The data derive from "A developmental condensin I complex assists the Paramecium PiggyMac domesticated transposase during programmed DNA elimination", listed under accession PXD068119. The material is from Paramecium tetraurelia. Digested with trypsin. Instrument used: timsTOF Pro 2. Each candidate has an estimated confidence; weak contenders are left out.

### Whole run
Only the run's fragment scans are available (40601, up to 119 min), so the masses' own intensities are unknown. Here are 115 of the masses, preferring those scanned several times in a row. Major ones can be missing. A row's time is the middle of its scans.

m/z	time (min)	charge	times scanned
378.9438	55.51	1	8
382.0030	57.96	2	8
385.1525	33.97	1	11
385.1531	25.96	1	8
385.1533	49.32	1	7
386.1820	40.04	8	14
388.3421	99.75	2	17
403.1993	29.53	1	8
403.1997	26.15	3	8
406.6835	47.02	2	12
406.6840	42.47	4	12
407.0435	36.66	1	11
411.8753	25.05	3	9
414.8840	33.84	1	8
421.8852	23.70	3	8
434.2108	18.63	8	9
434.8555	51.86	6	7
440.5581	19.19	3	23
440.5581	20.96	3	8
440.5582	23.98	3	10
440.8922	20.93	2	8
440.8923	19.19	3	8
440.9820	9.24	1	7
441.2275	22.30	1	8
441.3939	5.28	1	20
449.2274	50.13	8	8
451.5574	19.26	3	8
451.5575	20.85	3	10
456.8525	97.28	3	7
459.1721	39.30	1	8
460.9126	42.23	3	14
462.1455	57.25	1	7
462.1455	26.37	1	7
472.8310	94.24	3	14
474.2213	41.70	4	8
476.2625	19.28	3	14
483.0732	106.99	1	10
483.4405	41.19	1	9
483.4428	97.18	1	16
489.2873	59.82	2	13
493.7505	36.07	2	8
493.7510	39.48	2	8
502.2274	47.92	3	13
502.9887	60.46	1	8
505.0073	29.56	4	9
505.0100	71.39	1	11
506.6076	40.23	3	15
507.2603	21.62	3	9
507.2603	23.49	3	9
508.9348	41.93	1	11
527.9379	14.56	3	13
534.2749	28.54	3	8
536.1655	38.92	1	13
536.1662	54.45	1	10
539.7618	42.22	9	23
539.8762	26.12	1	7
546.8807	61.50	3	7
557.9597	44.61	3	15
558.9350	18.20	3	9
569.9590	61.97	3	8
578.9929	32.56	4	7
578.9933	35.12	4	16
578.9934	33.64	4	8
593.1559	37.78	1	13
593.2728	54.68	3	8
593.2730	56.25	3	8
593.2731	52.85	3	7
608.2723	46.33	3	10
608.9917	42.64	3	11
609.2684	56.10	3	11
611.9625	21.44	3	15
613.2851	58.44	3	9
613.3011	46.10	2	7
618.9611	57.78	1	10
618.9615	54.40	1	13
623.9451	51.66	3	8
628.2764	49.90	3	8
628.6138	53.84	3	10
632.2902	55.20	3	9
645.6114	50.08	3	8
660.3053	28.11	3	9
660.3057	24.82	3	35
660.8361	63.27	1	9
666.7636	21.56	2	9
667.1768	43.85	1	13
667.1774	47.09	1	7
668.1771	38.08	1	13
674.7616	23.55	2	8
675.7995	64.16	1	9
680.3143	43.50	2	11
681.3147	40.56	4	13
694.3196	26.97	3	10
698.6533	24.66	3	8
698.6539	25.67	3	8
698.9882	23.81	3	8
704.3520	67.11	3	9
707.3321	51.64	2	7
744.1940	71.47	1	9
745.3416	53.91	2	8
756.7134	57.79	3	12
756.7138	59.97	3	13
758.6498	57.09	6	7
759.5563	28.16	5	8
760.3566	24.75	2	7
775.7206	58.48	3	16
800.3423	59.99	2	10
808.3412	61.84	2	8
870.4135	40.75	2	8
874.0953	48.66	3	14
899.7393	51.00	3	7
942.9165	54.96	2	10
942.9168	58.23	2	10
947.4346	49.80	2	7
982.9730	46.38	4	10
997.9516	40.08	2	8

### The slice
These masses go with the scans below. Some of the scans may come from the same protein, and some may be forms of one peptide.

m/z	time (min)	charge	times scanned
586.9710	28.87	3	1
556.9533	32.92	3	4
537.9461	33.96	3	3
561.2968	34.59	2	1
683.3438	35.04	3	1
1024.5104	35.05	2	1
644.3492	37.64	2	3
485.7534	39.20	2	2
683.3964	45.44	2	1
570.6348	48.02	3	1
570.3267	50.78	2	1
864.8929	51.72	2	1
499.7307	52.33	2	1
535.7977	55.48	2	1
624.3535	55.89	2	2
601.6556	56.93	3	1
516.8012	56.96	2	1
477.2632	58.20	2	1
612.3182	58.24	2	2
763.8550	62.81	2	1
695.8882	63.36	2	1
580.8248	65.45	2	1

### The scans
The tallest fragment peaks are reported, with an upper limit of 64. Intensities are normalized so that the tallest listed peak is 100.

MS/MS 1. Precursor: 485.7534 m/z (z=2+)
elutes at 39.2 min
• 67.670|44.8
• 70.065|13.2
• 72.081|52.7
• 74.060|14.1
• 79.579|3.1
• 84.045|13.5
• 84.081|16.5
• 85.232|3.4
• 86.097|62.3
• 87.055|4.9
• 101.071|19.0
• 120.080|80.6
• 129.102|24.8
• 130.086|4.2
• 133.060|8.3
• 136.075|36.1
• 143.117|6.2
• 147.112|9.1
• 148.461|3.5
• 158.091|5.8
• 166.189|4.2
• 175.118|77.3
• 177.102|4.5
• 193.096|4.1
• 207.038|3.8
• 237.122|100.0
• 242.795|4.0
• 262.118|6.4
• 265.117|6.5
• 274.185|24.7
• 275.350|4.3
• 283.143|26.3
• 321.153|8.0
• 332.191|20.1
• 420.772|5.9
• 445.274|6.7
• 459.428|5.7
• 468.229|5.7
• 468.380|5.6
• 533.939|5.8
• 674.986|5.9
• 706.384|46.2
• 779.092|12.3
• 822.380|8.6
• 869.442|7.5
Marked peaks: y1 +K at 147.112 | y3 +GQ at 332.191 | y4 +L at 445.274 | y6 +NF at 706.384 | y7 +Y at 869.442 | b2 +TY at 265.117 | y1-H2O at 129.102 | y1-NH3 at 130.086 | a1 at 74.060 | a2 at 237.122 | int(NF) at 262.118 | immonium Q-NH3 at 84.045 | immonium K-NH3 at 84.081 | immonium L/I at 86.097 | immonium N at 87.055 | immonium Q at 101.071 | immonium F at 120.080 | immonium Y at 136.075
Assignment: TYNFLGQK
Reliability: 95%
Protein: Pre-mRNA-processing factor 17 (GSPATT00010403001, A0CTQ2)

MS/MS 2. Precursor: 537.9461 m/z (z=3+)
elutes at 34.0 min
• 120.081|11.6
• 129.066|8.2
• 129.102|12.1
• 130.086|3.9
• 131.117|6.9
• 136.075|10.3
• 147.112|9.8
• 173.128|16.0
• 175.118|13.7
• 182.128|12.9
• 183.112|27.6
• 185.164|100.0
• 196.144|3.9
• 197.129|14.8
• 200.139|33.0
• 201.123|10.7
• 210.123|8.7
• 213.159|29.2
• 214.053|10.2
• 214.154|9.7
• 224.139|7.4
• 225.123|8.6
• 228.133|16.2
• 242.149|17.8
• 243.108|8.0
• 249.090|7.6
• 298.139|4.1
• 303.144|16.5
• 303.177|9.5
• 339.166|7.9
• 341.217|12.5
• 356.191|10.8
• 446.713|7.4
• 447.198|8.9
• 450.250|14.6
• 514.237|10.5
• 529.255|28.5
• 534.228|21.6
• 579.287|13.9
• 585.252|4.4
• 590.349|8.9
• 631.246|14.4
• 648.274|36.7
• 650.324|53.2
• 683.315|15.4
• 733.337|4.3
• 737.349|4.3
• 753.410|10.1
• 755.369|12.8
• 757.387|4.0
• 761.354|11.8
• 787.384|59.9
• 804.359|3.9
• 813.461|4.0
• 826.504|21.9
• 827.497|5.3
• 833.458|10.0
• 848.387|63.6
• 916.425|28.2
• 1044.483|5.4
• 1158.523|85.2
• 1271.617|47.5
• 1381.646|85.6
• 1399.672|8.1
Marked peaks: y1 +R at 175.118 | y2 +Q at 303.177 | y4 +EF at 579.287 | y5 +A at 650.324 | y6 +H at 787.384 | y7 +E at 916.425 | y8 +Q at 1044.483 | y9 +N at 1158.523 | y10 +L at 1271.617 | y11 +Q at 1399.672 | b2 +VI at 213.159 | b3 +Q at 341.217 | y8-NH3++ at 514.237 | y11-H2O at 1381.646 | a2 at 185.164 | int(LN-CO) at 200.139 | int(IQ-CO) at 214.154 | int(LN) at 228.133 | int(IQ) at 242.149 | int(NQ) at 243.108 | int(QLN) at 356.191 | immonium F at 120.081
Assignment: VIQLNQEHAEFQR
Reliability: 99%
Protein: Trichocyst matrix protein T1-B (T1B, Q27180)

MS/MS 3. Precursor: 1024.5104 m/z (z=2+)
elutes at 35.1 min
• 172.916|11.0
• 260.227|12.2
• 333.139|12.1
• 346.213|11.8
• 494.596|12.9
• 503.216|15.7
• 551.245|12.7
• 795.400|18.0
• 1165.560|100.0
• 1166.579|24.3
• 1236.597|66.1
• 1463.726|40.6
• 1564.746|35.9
Marked peaks: y3 +QAK at 346.213 | y11 at 1165.560 | y12 +A at 1236.597 | y14 +NL at 1463.726 | b7-NH3 at 795.400
Assignment: QINQTNLAGSGSQQFQQAK
Reliability: 90%
Protein: Uncharacterized protein (GSPATT00006295001, A0C4S9)

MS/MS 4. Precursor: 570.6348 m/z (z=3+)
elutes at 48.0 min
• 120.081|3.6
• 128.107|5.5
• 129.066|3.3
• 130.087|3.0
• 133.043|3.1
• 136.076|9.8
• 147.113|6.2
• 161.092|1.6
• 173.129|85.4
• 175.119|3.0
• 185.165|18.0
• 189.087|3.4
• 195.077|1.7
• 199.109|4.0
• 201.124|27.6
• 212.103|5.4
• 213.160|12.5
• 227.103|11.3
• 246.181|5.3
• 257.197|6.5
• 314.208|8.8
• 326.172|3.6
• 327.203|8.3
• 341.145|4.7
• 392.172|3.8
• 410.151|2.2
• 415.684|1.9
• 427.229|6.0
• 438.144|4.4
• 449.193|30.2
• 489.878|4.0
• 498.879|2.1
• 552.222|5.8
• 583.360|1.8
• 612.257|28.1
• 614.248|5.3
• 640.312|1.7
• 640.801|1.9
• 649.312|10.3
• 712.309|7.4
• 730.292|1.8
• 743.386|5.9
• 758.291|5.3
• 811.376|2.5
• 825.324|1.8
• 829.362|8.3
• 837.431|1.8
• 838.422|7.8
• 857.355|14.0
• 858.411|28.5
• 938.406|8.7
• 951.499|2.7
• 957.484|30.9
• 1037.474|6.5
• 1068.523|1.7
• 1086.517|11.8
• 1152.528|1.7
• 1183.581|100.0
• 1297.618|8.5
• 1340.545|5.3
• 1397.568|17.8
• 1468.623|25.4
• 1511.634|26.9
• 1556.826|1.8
Marked peaks: y1 +K at 147.113 | y2 +V at 246.181 | y5 +SHL at 583.360 | y6 +C[Carbamidomethyl] at 743.386 | y7 +D at 858.411 | y8 +V at 957.484 | y9 +E at 1086.517 | y10 +P at 1183.581 | y11 +N at 1297.618 | y11++ at 649.312 | b2 +SI at 201.124 | b3 +L at 314.208 | y1-NH3 at 130.087 | y9-H2O at 1068.523 | y11-H2O++ at 640.312 | y11-NH3++ at 640.801 | a2 at 173.129 | int(LV-CO) at 185.165 | int(PE-CO) at 199.109 | int(NP) at 212.103 | int(LV) at 213.160 | int(PE) at 227.103 | int(PEV) at 326.172 | int(LVN) at 327.203 | int(NPE) at 341.145 | immonium C(cam) at 133.043
Assignment: SILVNPEVDC[Carbamidomethyl]SHLVK
Reliability: 99%
Protein: Pre-mRNA-processing factor 17 (GSPATT00010403001, A0CTQ2)

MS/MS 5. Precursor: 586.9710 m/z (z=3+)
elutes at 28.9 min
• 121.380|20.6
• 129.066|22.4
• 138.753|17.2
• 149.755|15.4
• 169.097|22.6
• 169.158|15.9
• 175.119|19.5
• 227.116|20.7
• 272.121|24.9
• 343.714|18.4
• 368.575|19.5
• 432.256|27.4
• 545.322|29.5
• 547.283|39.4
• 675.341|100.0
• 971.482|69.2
Marked peaks: y1 +R at 175.119 | y3 +KE at 432.256 | y4 +D at 547.283 | y5 +Q at 675.341 | b8 at 971.482
Assignment: EVSRLEQEIQDKER
Reliability: 90%
Protein: Trichocyst matrix protein T1-B (T1B, Q27180)

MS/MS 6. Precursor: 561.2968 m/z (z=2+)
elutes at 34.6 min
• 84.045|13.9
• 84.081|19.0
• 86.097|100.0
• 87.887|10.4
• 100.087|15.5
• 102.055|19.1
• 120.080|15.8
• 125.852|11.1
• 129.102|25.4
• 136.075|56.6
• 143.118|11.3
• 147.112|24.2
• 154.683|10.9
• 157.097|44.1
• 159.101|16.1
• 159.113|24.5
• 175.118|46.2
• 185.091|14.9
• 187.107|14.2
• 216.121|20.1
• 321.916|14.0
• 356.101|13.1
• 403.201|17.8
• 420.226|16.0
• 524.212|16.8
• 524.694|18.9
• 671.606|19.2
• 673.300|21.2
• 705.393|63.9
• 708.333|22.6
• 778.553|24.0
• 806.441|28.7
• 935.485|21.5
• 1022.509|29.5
Marked peaks: y1 +K at 147.112 | y3 +C[Carbamidomethyl]I at 420.226 | y6 +ALT at 705.393 | y7 +T at 806.441 | y8 +E at 935.485 | y9 +S at 1022.509 | b2 +VS at 187.107 | y1-H2O at 129.102 | y3-NH3 at 403.201 | a2 at 159.113 | immonium E-H2O at 84.045 | immonium K-NH3 at 84.081 | immonium L/I at 86.097 | immonium E at 102.055
Assignment: VSETALTC[Carbamidomethyl]IK
Reliability: 99%
Protein: Uncharacterized protein (GSPATT00035822001, A0C7C5)

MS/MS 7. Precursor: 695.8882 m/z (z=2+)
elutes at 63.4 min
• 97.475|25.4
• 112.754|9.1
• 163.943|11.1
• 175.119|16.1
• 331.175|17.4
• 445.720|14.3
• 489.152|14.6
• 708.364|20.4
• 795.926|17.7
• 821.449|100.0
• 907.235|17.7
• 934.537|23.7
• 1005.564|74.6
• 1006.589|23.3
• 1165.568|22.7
Marked peaks: y1 +R at 175.119 | y5 at 708.364 | y6 +I at 821.449 | y7 +L at 934.537 | y8 +A at 1005.564
Assignment: ISNAALIQELYR
Reliability: 90%
Protein: Adenylate kinase active site lid domain-containing protein (GSPATT00003587001, A0E607)

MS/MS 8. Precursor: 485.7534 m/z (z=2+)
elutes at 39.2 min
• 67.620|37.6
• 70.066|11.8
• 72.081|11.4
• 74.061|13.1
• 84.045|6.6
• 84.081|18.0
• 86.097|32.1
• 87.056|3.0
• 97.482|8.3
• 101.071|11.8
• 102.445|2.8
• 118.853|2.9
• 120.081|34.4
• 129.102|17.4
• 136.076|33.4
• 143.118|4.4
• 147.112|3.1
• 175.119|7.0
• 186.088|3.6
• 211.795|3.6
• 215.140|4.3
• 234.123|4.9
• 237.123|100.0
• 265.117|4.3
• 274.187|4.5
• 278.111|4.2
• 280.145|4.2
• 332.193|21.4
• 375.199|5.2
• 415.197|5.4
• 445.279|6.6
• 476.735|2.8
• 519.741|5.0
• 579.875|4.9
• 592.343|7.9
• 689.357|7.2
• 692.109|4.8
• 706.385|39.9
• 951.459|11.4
Same precursor as scan 1 and at about the same time. The peaks in common include scan 1's b2, y1, y3, y4 and y6.
Marked peaks: y1 +K at 147.112 | y3 +GQ at 332.193 | y4 +L at 445.279 | y5 +F at 592.343 | y6 +N at 706.385 | b2 +TY at 265.117 | y1-H2O at 129.102 | y6-NH3 at 689.357 | a1 at 74.061 | a2 at 237.123 | int(GQ) at 186.088 | int(YN) at 278.111 | int(NFL) at 375.199 | immonium Q-NH3 at 84.045 | immonium K-NH3 at 84.081 | immonium L/I at 86.097 | immonium N at 87.056 | immonium Q at 101.071 | immonium F at 120.081 | immonium Y at 136.076
Assignment: TYNFLGQK
Reliability: 99%
Protein: Pre-mRNA-processing factor 17 (GSPATT00010403001, A0CTQ2)

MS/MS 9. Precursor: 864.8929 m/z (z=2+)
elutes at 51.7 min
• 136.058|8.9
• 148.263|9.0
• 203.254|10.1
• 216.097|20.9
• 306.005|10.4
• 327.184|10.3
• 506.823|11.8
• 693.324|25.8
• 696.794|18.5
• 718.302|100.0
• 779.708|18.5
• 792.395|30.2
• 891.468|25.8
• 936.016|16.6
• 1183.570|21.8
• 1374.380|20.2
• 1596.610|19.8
Marked peaks: y5 at 693.324 | y6 +V at 792.395 | y7 +V at 891.468 | y9 +YE at 1183.570 | b2 +NT at 216.097
Assignment: NTDNTYEVVFEQNR
Reliability: 90%
Protein: Uncharacterized protein (GSPATT00017332001, A0DIV8)

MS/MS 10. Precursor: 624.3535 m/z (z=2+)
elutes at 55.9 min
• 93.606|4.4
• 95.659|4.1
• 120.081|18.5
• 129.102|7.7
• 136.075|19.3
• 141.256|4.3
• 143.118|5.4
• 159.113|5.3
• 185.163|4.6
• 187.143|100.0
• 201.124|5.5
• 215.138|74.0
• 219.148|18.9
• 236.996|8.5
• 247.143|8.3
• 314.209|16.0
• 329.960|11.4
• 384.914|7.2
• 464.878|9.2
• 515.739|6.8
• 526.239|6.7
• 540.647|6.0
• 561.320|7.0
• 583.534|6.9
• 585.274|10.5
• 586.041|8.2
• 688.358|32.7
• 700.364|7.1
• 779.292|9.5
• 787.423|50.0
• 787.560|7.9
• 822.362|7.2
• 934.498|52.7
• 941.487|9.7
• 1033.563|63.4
Marked peaks: y6 at 688.358 | y7 +V at 787.423 | y8 +F at 934.498 | y9 +V at 1033.563 | b2 +TI at 215.138 | b3 +V at 314.209 | y1-H2O at 129.102 | a2 at 187.143 | int(VF-CO) at 219.148 | int(VF) at 247.143 | immonium F at 120.081
Assignment: TIVFVDANQLK
Reliability: 90%
Protein: Chromosome undetermined scaffold_126, whole genome shotgun sequence (GSPATT00021462001, A0BT15)

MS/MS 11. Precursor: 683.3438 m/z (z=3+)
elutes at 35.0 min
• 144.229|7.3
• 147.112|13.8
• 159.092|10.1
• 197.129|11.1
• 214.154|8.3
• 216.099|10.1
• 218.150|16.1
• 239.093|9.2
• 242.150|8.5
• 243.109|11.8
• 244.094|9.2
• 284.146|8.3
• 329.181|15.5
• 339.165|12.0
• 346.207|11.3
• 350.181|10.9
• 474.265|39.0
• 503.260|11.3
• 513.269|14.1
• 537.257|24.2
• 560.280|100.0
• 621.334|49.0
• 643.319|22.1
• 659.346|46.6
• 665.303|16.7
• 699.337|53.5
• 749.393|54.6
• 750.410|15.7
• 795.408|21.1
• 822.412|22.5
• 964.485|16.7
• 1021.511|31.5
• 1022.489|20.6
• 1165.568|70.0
Marked peaks: y1 +K at 147.112 | y2 +A at 218.150 | y3 +Q at 346.207 | y4 +Q at 474.265 | y5 +F at 621.334 | y6 +Q at 749.393 | y8 +SQ at 964.485 | y9 +G at 1021.511 | y11 +GS at 1165.568 | b2 +QI at 242.150 | b6 at 699.337 | y3-NH3 at 329.181 | b3-NH3 at 339.165 | b7-NH3 at 795.408 | a2 at 214.154 | int(TN) at 216.099 | int(NQ) at 243.109
Assignment: QINQTNLAGSGSQQFQQAK
Reliability: 99%
Protein: Uncharacterized protein (GSPATT00006295001, A0C4S9)

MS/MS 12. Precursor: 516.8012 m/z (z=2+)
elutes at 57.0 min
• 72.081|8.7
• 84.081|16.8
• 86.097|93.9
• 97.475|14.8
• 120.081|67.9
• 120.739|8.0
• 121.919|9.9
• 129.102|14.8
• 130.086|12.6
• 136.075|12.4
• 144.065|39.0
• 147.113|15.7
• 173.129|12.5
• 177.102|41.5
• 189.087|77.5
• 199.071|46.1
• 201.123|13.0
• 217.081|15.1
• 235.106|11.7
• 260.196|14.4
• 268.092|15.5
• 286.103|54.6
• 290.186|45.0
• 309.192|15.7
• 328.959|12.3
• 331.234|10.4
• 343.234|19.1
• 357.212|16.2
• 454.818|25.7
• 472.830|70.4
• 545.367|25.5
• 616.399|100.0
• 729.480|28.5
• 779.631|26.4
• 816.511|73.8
Marked peaks: y1 +K at 147.113 | y2 +L at 260.196 | y3 +A at 331.234 | y5 +TL at 545.367 | y6 +A at 616.399 | y7 +L at 729.480 | y8 +S at 816.511 | b2 +DT at 217.081 | y1-H2O at 129.102 | y1-NH3 at 130.086 | b2-H2O at 199.071 | b3-H2O at 286.103 | a2 at 189.087 | int(SL-CO) at 173.129 | int(SL) at 201.123 | int(ATLA) at 357.212 | immonium K-NH3 at 84.081 | immonium L/I at 86.097
Assignment: DTSLATLALK
Reliability: 99%
Protein: Exportin-1 C-terminal domain-containing protein (GSPATT00016384001, A0DEU1)

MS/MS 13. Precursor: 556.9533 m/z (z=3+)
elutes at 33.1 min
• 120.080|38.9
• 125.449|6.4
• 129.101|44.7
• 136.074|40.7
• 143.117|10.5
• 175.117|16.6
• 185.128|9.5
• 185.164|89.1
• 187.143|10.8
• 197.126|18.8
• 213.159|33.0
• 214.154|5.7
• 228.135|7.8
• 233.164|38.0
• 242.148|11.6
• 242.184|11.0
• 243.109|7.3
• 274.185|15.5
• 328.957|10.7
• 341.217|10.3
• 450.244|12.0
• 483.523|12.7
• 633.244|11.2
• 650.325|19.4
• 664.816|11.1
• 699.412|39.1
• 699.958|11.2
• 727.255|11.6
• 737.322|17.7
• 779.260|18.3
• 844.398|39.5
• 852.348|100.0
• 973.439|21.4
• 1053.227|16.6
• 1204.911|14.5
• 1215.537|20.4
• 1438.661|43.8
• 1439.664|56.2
Against scan 2, the neutral mass is about 57.02 Da heavier. The peaks in common include scan 2's b2, b3, y1 and y5. Shifted by that mass: scan 2's y6 to 844.398, y7 to 973.439, y9 to 1215.537.
Marked peaks: y1 +R at 175.117 | y3 +FQ at 450.244 | y5 +AE at 650.325 | y6 +H[Carbamidomethyl] at 844.398 | y7 +E at 973.439 | y9 +NQ at 1215.537 | y10++ +L at 664.816 | b2 +VI at 213.159 | b3 +Q at 341.217 | y11-H2O at 1438.661 | y11-NH3 at 1439.664 | a2 at 185.164 | int(IQ-CO) at 214.154 | int(LN) at 228.135 | int(IQ) at 242.148 | int(NQ) at 243.109 | immonium F at 120.080
Assignment: VIQLNQEH[Carbamidomethyl]AEFQR
Reliability: 75%
Protein: Trichocyst matrix protein T1-B (T1B, Q27180), if the peptide is right

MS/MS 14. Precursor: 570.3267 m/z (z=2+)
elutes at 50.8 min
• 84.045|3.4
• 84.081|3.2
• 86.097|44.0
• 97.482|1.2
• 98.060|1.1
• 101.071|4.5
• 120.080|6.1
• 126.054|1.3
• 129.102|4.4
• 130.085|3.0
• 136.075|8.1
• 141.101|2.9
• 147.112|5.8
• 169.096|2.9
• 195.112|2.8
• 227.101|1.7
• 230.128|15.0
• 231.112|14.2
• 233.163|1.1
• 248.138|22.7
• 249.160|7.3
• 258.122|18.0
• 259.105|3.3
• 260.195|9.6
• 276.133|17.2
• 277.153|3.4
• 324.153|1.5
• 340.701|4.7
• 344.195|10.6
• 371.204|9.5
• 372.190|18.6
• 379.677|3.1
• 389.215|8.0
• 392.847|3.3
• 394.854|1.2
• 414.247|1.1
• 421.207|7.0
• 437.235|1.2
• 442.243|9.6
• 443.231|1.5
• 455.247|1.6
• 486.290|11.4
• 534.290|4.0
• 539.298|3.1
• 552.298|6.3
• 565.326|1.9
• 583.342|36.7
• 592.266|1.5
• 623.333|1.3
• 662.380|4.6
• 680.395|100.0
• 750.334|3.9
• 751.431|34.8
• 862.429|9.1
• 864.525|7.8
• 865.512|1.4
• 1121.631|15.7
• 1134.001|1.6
Marked peaks: y1 +K at 147.112 | y2 +L at 260.195 | y4 +PE at 486.290 | y5 +P at 583.342 | y6 +P at 680.395 | y6++ at 340.701 | y7 +A at 751.431 | b2 +QF at 276.133 | b3 +I at 389.215 | y1-H2O at 129.102 | y1-NH3 at 130.085 | y5-H2O at 565.326 | y6-H2O at 662.380 | b2-H2O at 258.122 | b2-NH3 at 259.105 | b3-H2O at 371.204 | b3-NH3 at 372.190 | b4-H2O at 442.243 | b4-NH3 at 443.231 | b5-H2O at 539.298 | a1 at 101.071 | a2 at 248.138 | int(AP-CO) at 141.101 | int(AP) at 169.096 | int(PP) at 195.112 | int(PE) at 227.101 | int(PPE) at 324.153 | int(PPPE) at 421.207 | int(PPEL) at 437.235 | int(PPPEL) at 534.290 | immonium E-H2O at 84.045 | immonium K-NH3 at 84.081 | immonium L/I at 86.097 | immonium F at 120.080
Assignment: QFIAPPPELK
Reliability: 99%
Protein: Pre-mRNA-processing factor 17 (GSPATT00010403001, A0CTQ2)

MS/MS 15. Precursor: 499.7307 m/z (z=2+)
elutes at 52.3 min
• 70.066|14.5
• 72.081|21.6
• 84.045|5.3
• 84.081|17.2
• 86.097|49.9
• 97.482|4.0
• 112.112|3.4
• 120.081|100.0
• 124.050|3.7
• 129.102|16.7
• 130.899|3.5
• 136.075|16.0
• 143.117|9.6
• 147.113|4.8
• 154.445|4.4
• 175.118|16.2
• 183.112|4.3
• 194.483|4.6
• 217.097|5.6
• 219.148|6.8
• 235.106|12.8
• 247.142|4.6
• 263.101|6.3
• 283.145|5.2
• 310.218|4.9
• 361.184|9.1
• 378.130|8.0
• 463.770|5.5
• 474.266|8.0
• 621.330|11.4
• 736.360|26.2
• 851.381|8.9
Marked peaks: y1 +R at 175.118 | y3 +AD at 361.184 | y4 +L at 474.266 | y5 +F at 621.330 | y6 +D at 736.360 | y7 +D at 851.381 | b2 +FD at 263.101 | b3 +D at 378.130 | a2 at 235.106 | immonium L/I at 86.097 | immonium F at 120.081
Assignment: FDDFLADR
Reliability: 99%
Protein: lipid-A-disaccharide synthase (GSPATT00034709001, A0C364)

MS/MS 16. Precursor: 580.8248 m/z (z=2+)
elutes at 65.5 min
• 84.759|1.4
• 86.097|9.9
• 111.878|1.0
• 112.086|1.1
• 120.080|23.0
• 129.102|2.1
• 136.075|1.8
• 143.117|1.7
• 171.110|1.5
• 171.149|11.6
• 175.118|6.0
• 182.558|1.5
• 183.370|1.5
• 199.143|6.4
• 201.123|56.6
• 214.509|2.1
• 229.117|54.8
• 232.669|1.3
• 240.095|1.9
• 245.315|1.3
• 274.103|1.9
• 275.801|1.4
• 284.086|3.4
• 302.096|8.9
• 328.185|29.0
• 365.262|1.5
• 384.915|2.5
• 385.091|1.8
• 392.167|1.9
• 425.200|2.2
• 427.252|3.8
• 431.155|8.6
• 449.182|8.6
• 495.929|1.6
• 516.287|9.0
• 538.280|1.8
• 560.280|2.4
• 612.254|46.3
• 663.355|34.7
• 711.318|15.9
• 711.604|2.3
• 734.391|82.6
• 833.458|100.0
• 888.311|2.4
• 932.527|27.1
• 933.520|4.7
Marked peaks: y1 +R at 175.118 | y4 +NNL at 516.287 | y5 +F at 663.355 | y6 +A at 734.391 | y7 +V at 833.458 | y8 +V at 932.527 | b2 +DI at 229.117 | b3 +V at 328.185 | b4 +V at 427.252 | a2 at 201.123 | int(VA-CO) at 143.117 | int(VA) at 171.110 | int(VV-CO) at 171.149 | int(VV) at 199.143 | immonium L/I at 86.097 | immonium R-NH3 at 112.086 | immonium F at 120.080
Assignment: DIVVAFNNLR
Reliability: 99%
Protein: a variant or close relative of Trichocyst matrix protein T1-B (T1B, Q27180)

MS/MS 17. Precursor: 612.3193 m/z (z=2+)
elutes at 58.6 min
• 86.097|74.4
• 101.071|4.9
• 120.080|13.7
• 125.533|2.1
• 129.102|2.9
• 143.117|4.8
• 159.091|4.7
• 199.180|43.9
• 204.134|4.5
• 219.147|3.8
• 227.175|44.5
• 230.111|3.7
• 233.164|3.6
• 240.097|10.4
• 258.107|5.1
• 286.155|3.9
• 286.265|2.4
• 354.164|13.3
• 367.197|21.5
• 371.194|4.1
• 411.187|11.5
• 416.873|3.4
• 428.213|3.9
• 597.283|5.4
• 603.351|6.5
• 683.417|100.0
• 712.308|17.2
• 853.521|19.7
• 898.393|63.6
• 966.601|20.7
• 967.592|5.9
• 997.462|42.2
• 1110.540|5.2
Marked peaks: y2 +GK at 204.134 | y3 +Y at 367.197 | y5 +TE at 597.283 | y6 +D at 712.308 | y7 +W at 898.393 | y8 +V at 997.462 | y9 +L at 1110.540 | b2 +IL at 227.175 | y1-H2O at 129.102 | a2 at 199.180 | int(VW) at 286.155 | immonium L/I at 86.097 | immonium W at 159.091
Assignment: ILVWDTEYGK
Reliability: 99%
Protein: Pre-mRNA-processing factor 17 (GSPATT00010403001, A0CTQ2)

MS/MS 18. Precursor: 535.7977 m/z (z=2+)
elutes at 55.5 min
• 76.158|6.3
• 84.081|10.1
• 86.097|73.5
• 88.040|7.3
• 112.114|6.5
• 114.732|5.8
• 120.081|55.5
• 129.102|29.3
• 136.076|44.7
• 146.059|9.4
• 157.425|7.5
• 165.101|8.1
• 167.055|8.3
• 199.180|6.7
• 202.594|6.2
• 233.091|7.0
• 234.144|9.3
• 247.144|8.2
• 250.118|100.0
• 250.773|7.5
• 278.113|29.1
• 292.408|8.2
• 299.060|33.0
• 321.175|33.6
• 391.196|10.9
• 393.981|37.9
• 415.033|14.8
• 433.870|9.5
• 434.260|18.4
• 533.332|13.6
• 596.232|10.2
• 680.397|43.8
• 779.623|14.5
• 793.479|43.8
Marked peaks: y2 +SK at 234.144 | y3 +S at 321.175 | y4 +I at 434.260 | y5 +V at 533.332 | y6 +F at 680.397 | y7 +I at 793.479 | b2 +NY at 278.113 | b3 +I at 391.196 | y1-H2O at 129.102 | a2 at 250.118 | int(FV) at 247.144 | immonium K-NH3 at 84.081 | immonium L/I at 86.097 | immonium F at 120.081 | immonium Y at 136.076
Assignment: NYIFVISSK
Reliability: 99%
Protein: Uncharacterized protein (GSPATT00006295001, A0C4S9)

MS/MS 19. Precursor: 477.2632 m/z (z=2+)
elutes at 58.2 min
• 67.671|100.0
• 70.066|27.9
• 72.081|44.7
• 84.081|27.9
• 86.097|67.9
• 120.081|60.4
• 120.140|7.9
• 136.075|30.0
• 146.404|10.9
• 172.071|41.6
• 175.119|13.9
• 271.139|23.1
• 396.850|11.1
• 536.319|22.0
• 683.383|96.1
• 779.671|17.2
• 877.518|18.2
Marked peaks: y1 +R at 175.119 | y4 +FLT at 536.319 | y5 +F at 683.383 | b2 +NG at 172.071 | b3 +V at 271.139 | immonium V at 72.081 | immonium L/I at 86.097 | immonium F at 120.081
Assignment: NGVFFLTR
Reliability: 99%
Protein: Uncharacterized protein (GSPATT00035822001, A0C7C5)

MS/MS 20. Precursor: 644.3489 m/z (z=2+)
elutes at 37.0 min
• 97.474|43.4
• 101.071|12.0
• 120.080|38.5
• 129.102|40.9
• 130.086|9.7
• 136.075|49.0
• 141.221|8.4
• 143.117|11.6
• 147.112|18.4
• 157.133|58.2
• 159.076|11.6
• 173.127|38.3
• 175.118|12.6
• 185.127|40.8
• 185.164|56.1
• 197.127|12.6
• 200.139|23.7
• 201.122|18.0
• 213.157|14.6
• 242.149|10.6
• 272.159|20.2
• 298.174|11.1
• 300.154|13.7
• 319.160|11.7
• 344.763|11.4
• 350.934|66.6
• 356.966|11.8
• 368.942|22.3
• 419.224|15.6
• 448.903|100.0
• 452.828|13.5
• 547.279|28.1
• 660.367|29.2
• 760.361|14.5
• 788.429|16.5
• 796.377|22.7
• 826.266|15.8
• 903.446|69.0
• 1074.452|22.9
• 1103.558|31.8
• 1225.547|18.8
Marked peaks: y1 +K at 147.112 | y4 +SNA at 419.224 | y5 +Q at 547.279 | y6 +I at 660.367 | y7 +Q at 788.429 | y8 +D at 903.446 | y10 +SL at 1103.558 | b2 +LA at 185.127 | b3 +S at 272.159 | y1-H2O at 129.102 | y1-NH3 at 130.086 | y2-H2O at 200.139 | y2-NH3 at 201.122 | a2 at 157.133 | immonium Q at 101.071
Assignment: LASLDQIQSNAK
Reliability: 99%
Protein: Uncharacterized protein (GSPATT00006295001, A0C4S9)

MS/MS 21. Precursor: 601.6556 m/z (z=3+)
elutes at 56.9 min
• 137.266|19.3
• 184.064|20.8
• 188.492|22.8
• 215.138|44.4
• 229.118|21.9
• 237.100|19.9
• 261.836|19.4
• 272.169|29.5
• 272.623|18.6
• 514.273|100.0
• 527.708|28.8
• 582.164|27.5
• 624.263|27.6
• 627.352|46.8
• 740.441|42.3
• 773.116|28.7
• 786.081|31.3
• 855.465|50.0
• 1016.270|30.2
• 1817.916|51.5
Marked peaks: y2 +PR at 272.169 | y4 +NQ at 514.273 | y5 +L at 627.352 | y6 +L at 740.441 | y7 +D at 855.465 | a2 at 215.138 | int(LD) at 229.118
Assignment: ELNAAHQALDLLNQPR
Reliability: 90%
Protein: Trichocyst matrix protein T1-B (T1B, Q27180)

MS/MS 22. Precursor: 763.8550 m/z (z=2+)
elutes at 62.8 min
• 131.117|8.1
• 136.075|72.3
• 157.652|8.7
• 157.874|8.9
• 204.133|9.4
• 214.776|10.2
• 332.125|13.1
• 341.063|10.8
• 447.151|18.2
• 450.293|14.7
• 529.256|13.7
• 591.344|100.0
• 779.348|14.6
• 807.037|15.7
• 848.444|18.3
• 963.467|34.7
Marked peaks: y5 at 591.344 | y8 +AAD at 848.444 | y9 +D at 963.467 | b3-H2O at 332.125 | b4-H2O at 447.151 | immonium Y at 136.075
Assignment: EGYDVDAADPLFSK
Reliability: 60%
Protein: Pre-mRNA-processing factor 17 (GSPATT00010403001, A0CTQ2), if the peptide is right

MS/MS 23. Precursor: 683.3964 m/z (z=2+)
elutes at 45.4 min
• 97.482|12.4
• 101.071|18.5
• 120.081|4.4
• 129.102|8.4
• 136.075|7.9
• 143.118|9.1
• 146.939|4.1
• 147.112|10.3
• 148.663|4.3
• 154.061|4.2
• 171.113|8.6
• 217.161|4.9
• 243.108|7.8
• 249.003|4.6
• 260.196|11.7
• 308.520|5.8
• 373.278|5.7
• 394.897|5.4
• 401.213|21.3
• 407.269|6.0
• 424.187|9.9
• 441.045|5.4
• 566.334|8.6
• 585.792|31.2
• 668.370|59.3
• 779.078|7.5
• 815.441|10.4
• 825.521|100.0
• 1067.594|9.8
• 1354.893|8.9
Marked peaks: y1 +K at 147.112 | y2 +L at 260.196 | y3 +L at 373.278 | y7 at 825.521 | b2 +GL at 171.113 | y1-H2O at 129.102 | a2 at 143.118 | immonium Q at 101.071
Assignment: GLQNQPNQLLLK
Reliability: 90%
Protein: Uncharacterized protein (GSPATT00006295001, A0C4S9)

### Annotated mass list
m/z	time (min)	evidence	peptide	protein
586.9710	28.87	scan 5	EVSRLEQEIQDKER	T1B
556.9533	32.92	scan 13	VIQLNQEH[Carbamidomethyl]AEFQR (uncertain)	T1B, if the peptide is right
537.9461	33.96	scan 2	VIQLNQEHAEFQR	T1B
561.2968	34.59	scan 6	VSETALTC[Carbamidomethyl]IK	Uncharacterized protein (A0C7C5)
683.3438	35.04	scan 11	QINQTNLAGSGSQQFQQAK	Uncharacterized protein (A0C4S9)
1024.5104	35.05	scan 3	QINQTNLAGSGSQQFQQAK	Uncharacterized protein (A0C4S9)
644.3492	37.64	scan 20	LASLDQIQSNAK	Uncharacterized protein (A0C4S9)
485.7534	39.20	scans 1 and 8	TYNFLGQK	Pre-mRNA-processing factor 17 (A0CTQ2)
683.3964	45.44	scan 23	GLQNQPNQLLLK	Uncharacterized protein (A0C4S9)
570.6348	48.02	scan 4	SILVNPEVDC[Carbamidomethyl]SHLVK	Pre-mRNA-processing factor 17 (A0CTQ2)
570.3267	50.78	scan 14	QFIAPPPELK	Pre-mRNA-processing factor 17 (A0CTQ2)
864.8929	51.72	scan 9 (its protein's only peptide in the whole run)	NTDNTYEVVFEQNR	Uncharacterized protein (A0DIV8) (rests on one peptide)
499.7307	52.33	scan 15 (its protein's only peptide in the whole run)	FDDFLADR	lipid-A-disaccharide synthase (A0C364) (rests on one peptide)
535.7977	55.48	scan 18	NYIFVISSK	Uncharacterized protein (A0C4S9)
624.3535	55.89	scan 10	TIVFVDANQLK	Chromosome undetermined scaffold_126, whole genome shotgun sequence (A0BT15)
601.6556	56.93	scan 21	ELNAAHQALDLLNQPR	T1B
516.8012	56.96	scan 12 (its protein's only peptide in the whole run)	DTSLATLALK	Exportin-1 C-terminal domain-containing protein (A0DEU1) (rests on one peptide)
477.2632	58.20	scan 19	NGVFFLTR	Uncharacterized protein (A0C7C5)
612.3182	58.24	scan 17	ILVWDTEYGK	Pre-mRNA-processing factor 17 (A0CTQ2)
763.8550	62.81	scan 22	EGYDVDAADPLFSK (uncertain)	Pre-mRNA-processing factor 17 (A0CTQ2), if the peptide is right
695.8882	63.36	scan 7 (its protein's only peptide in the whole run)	ISNAALIQELYR	Adenylate kinase active site lid domain-containing protein (A0E607) (rests on one peptide)
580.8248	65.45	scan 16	DIVVAFNNLR	a variant or close relative of T1B

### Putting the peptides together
- Scans 1, 4, 8, 14 and 17: 4 peptides of Pre-mRNA-processing factor 17 (GSPATT00010403001, A0CTQ2). These scans cover residues 19-33, 46-53, 219-228 and 316-325 of its 540 residues. Scan 22 may belong here too.
- Scans 2, 5, 16 and 21: 4 peptides of Trichocyst matrix protein T1-B (T1B, Q27180) or of its close relatives. Scan 13 may belong here too.
- Scans 3, 11, 18, 20 and 23: 4 peptides of Uncharacterized protein (GSPATT00006295001, A0C4S9). These scans cover residues 38-49, 98-116, 358-369 and 684-692 of its 1493 residues.
- Scans 6 and 19: 2 peptides of Uncharacterized protein (GSPATT00035822001, A0C7C5). These scans cover residues 423-430 and 453-462 of its 678 residues.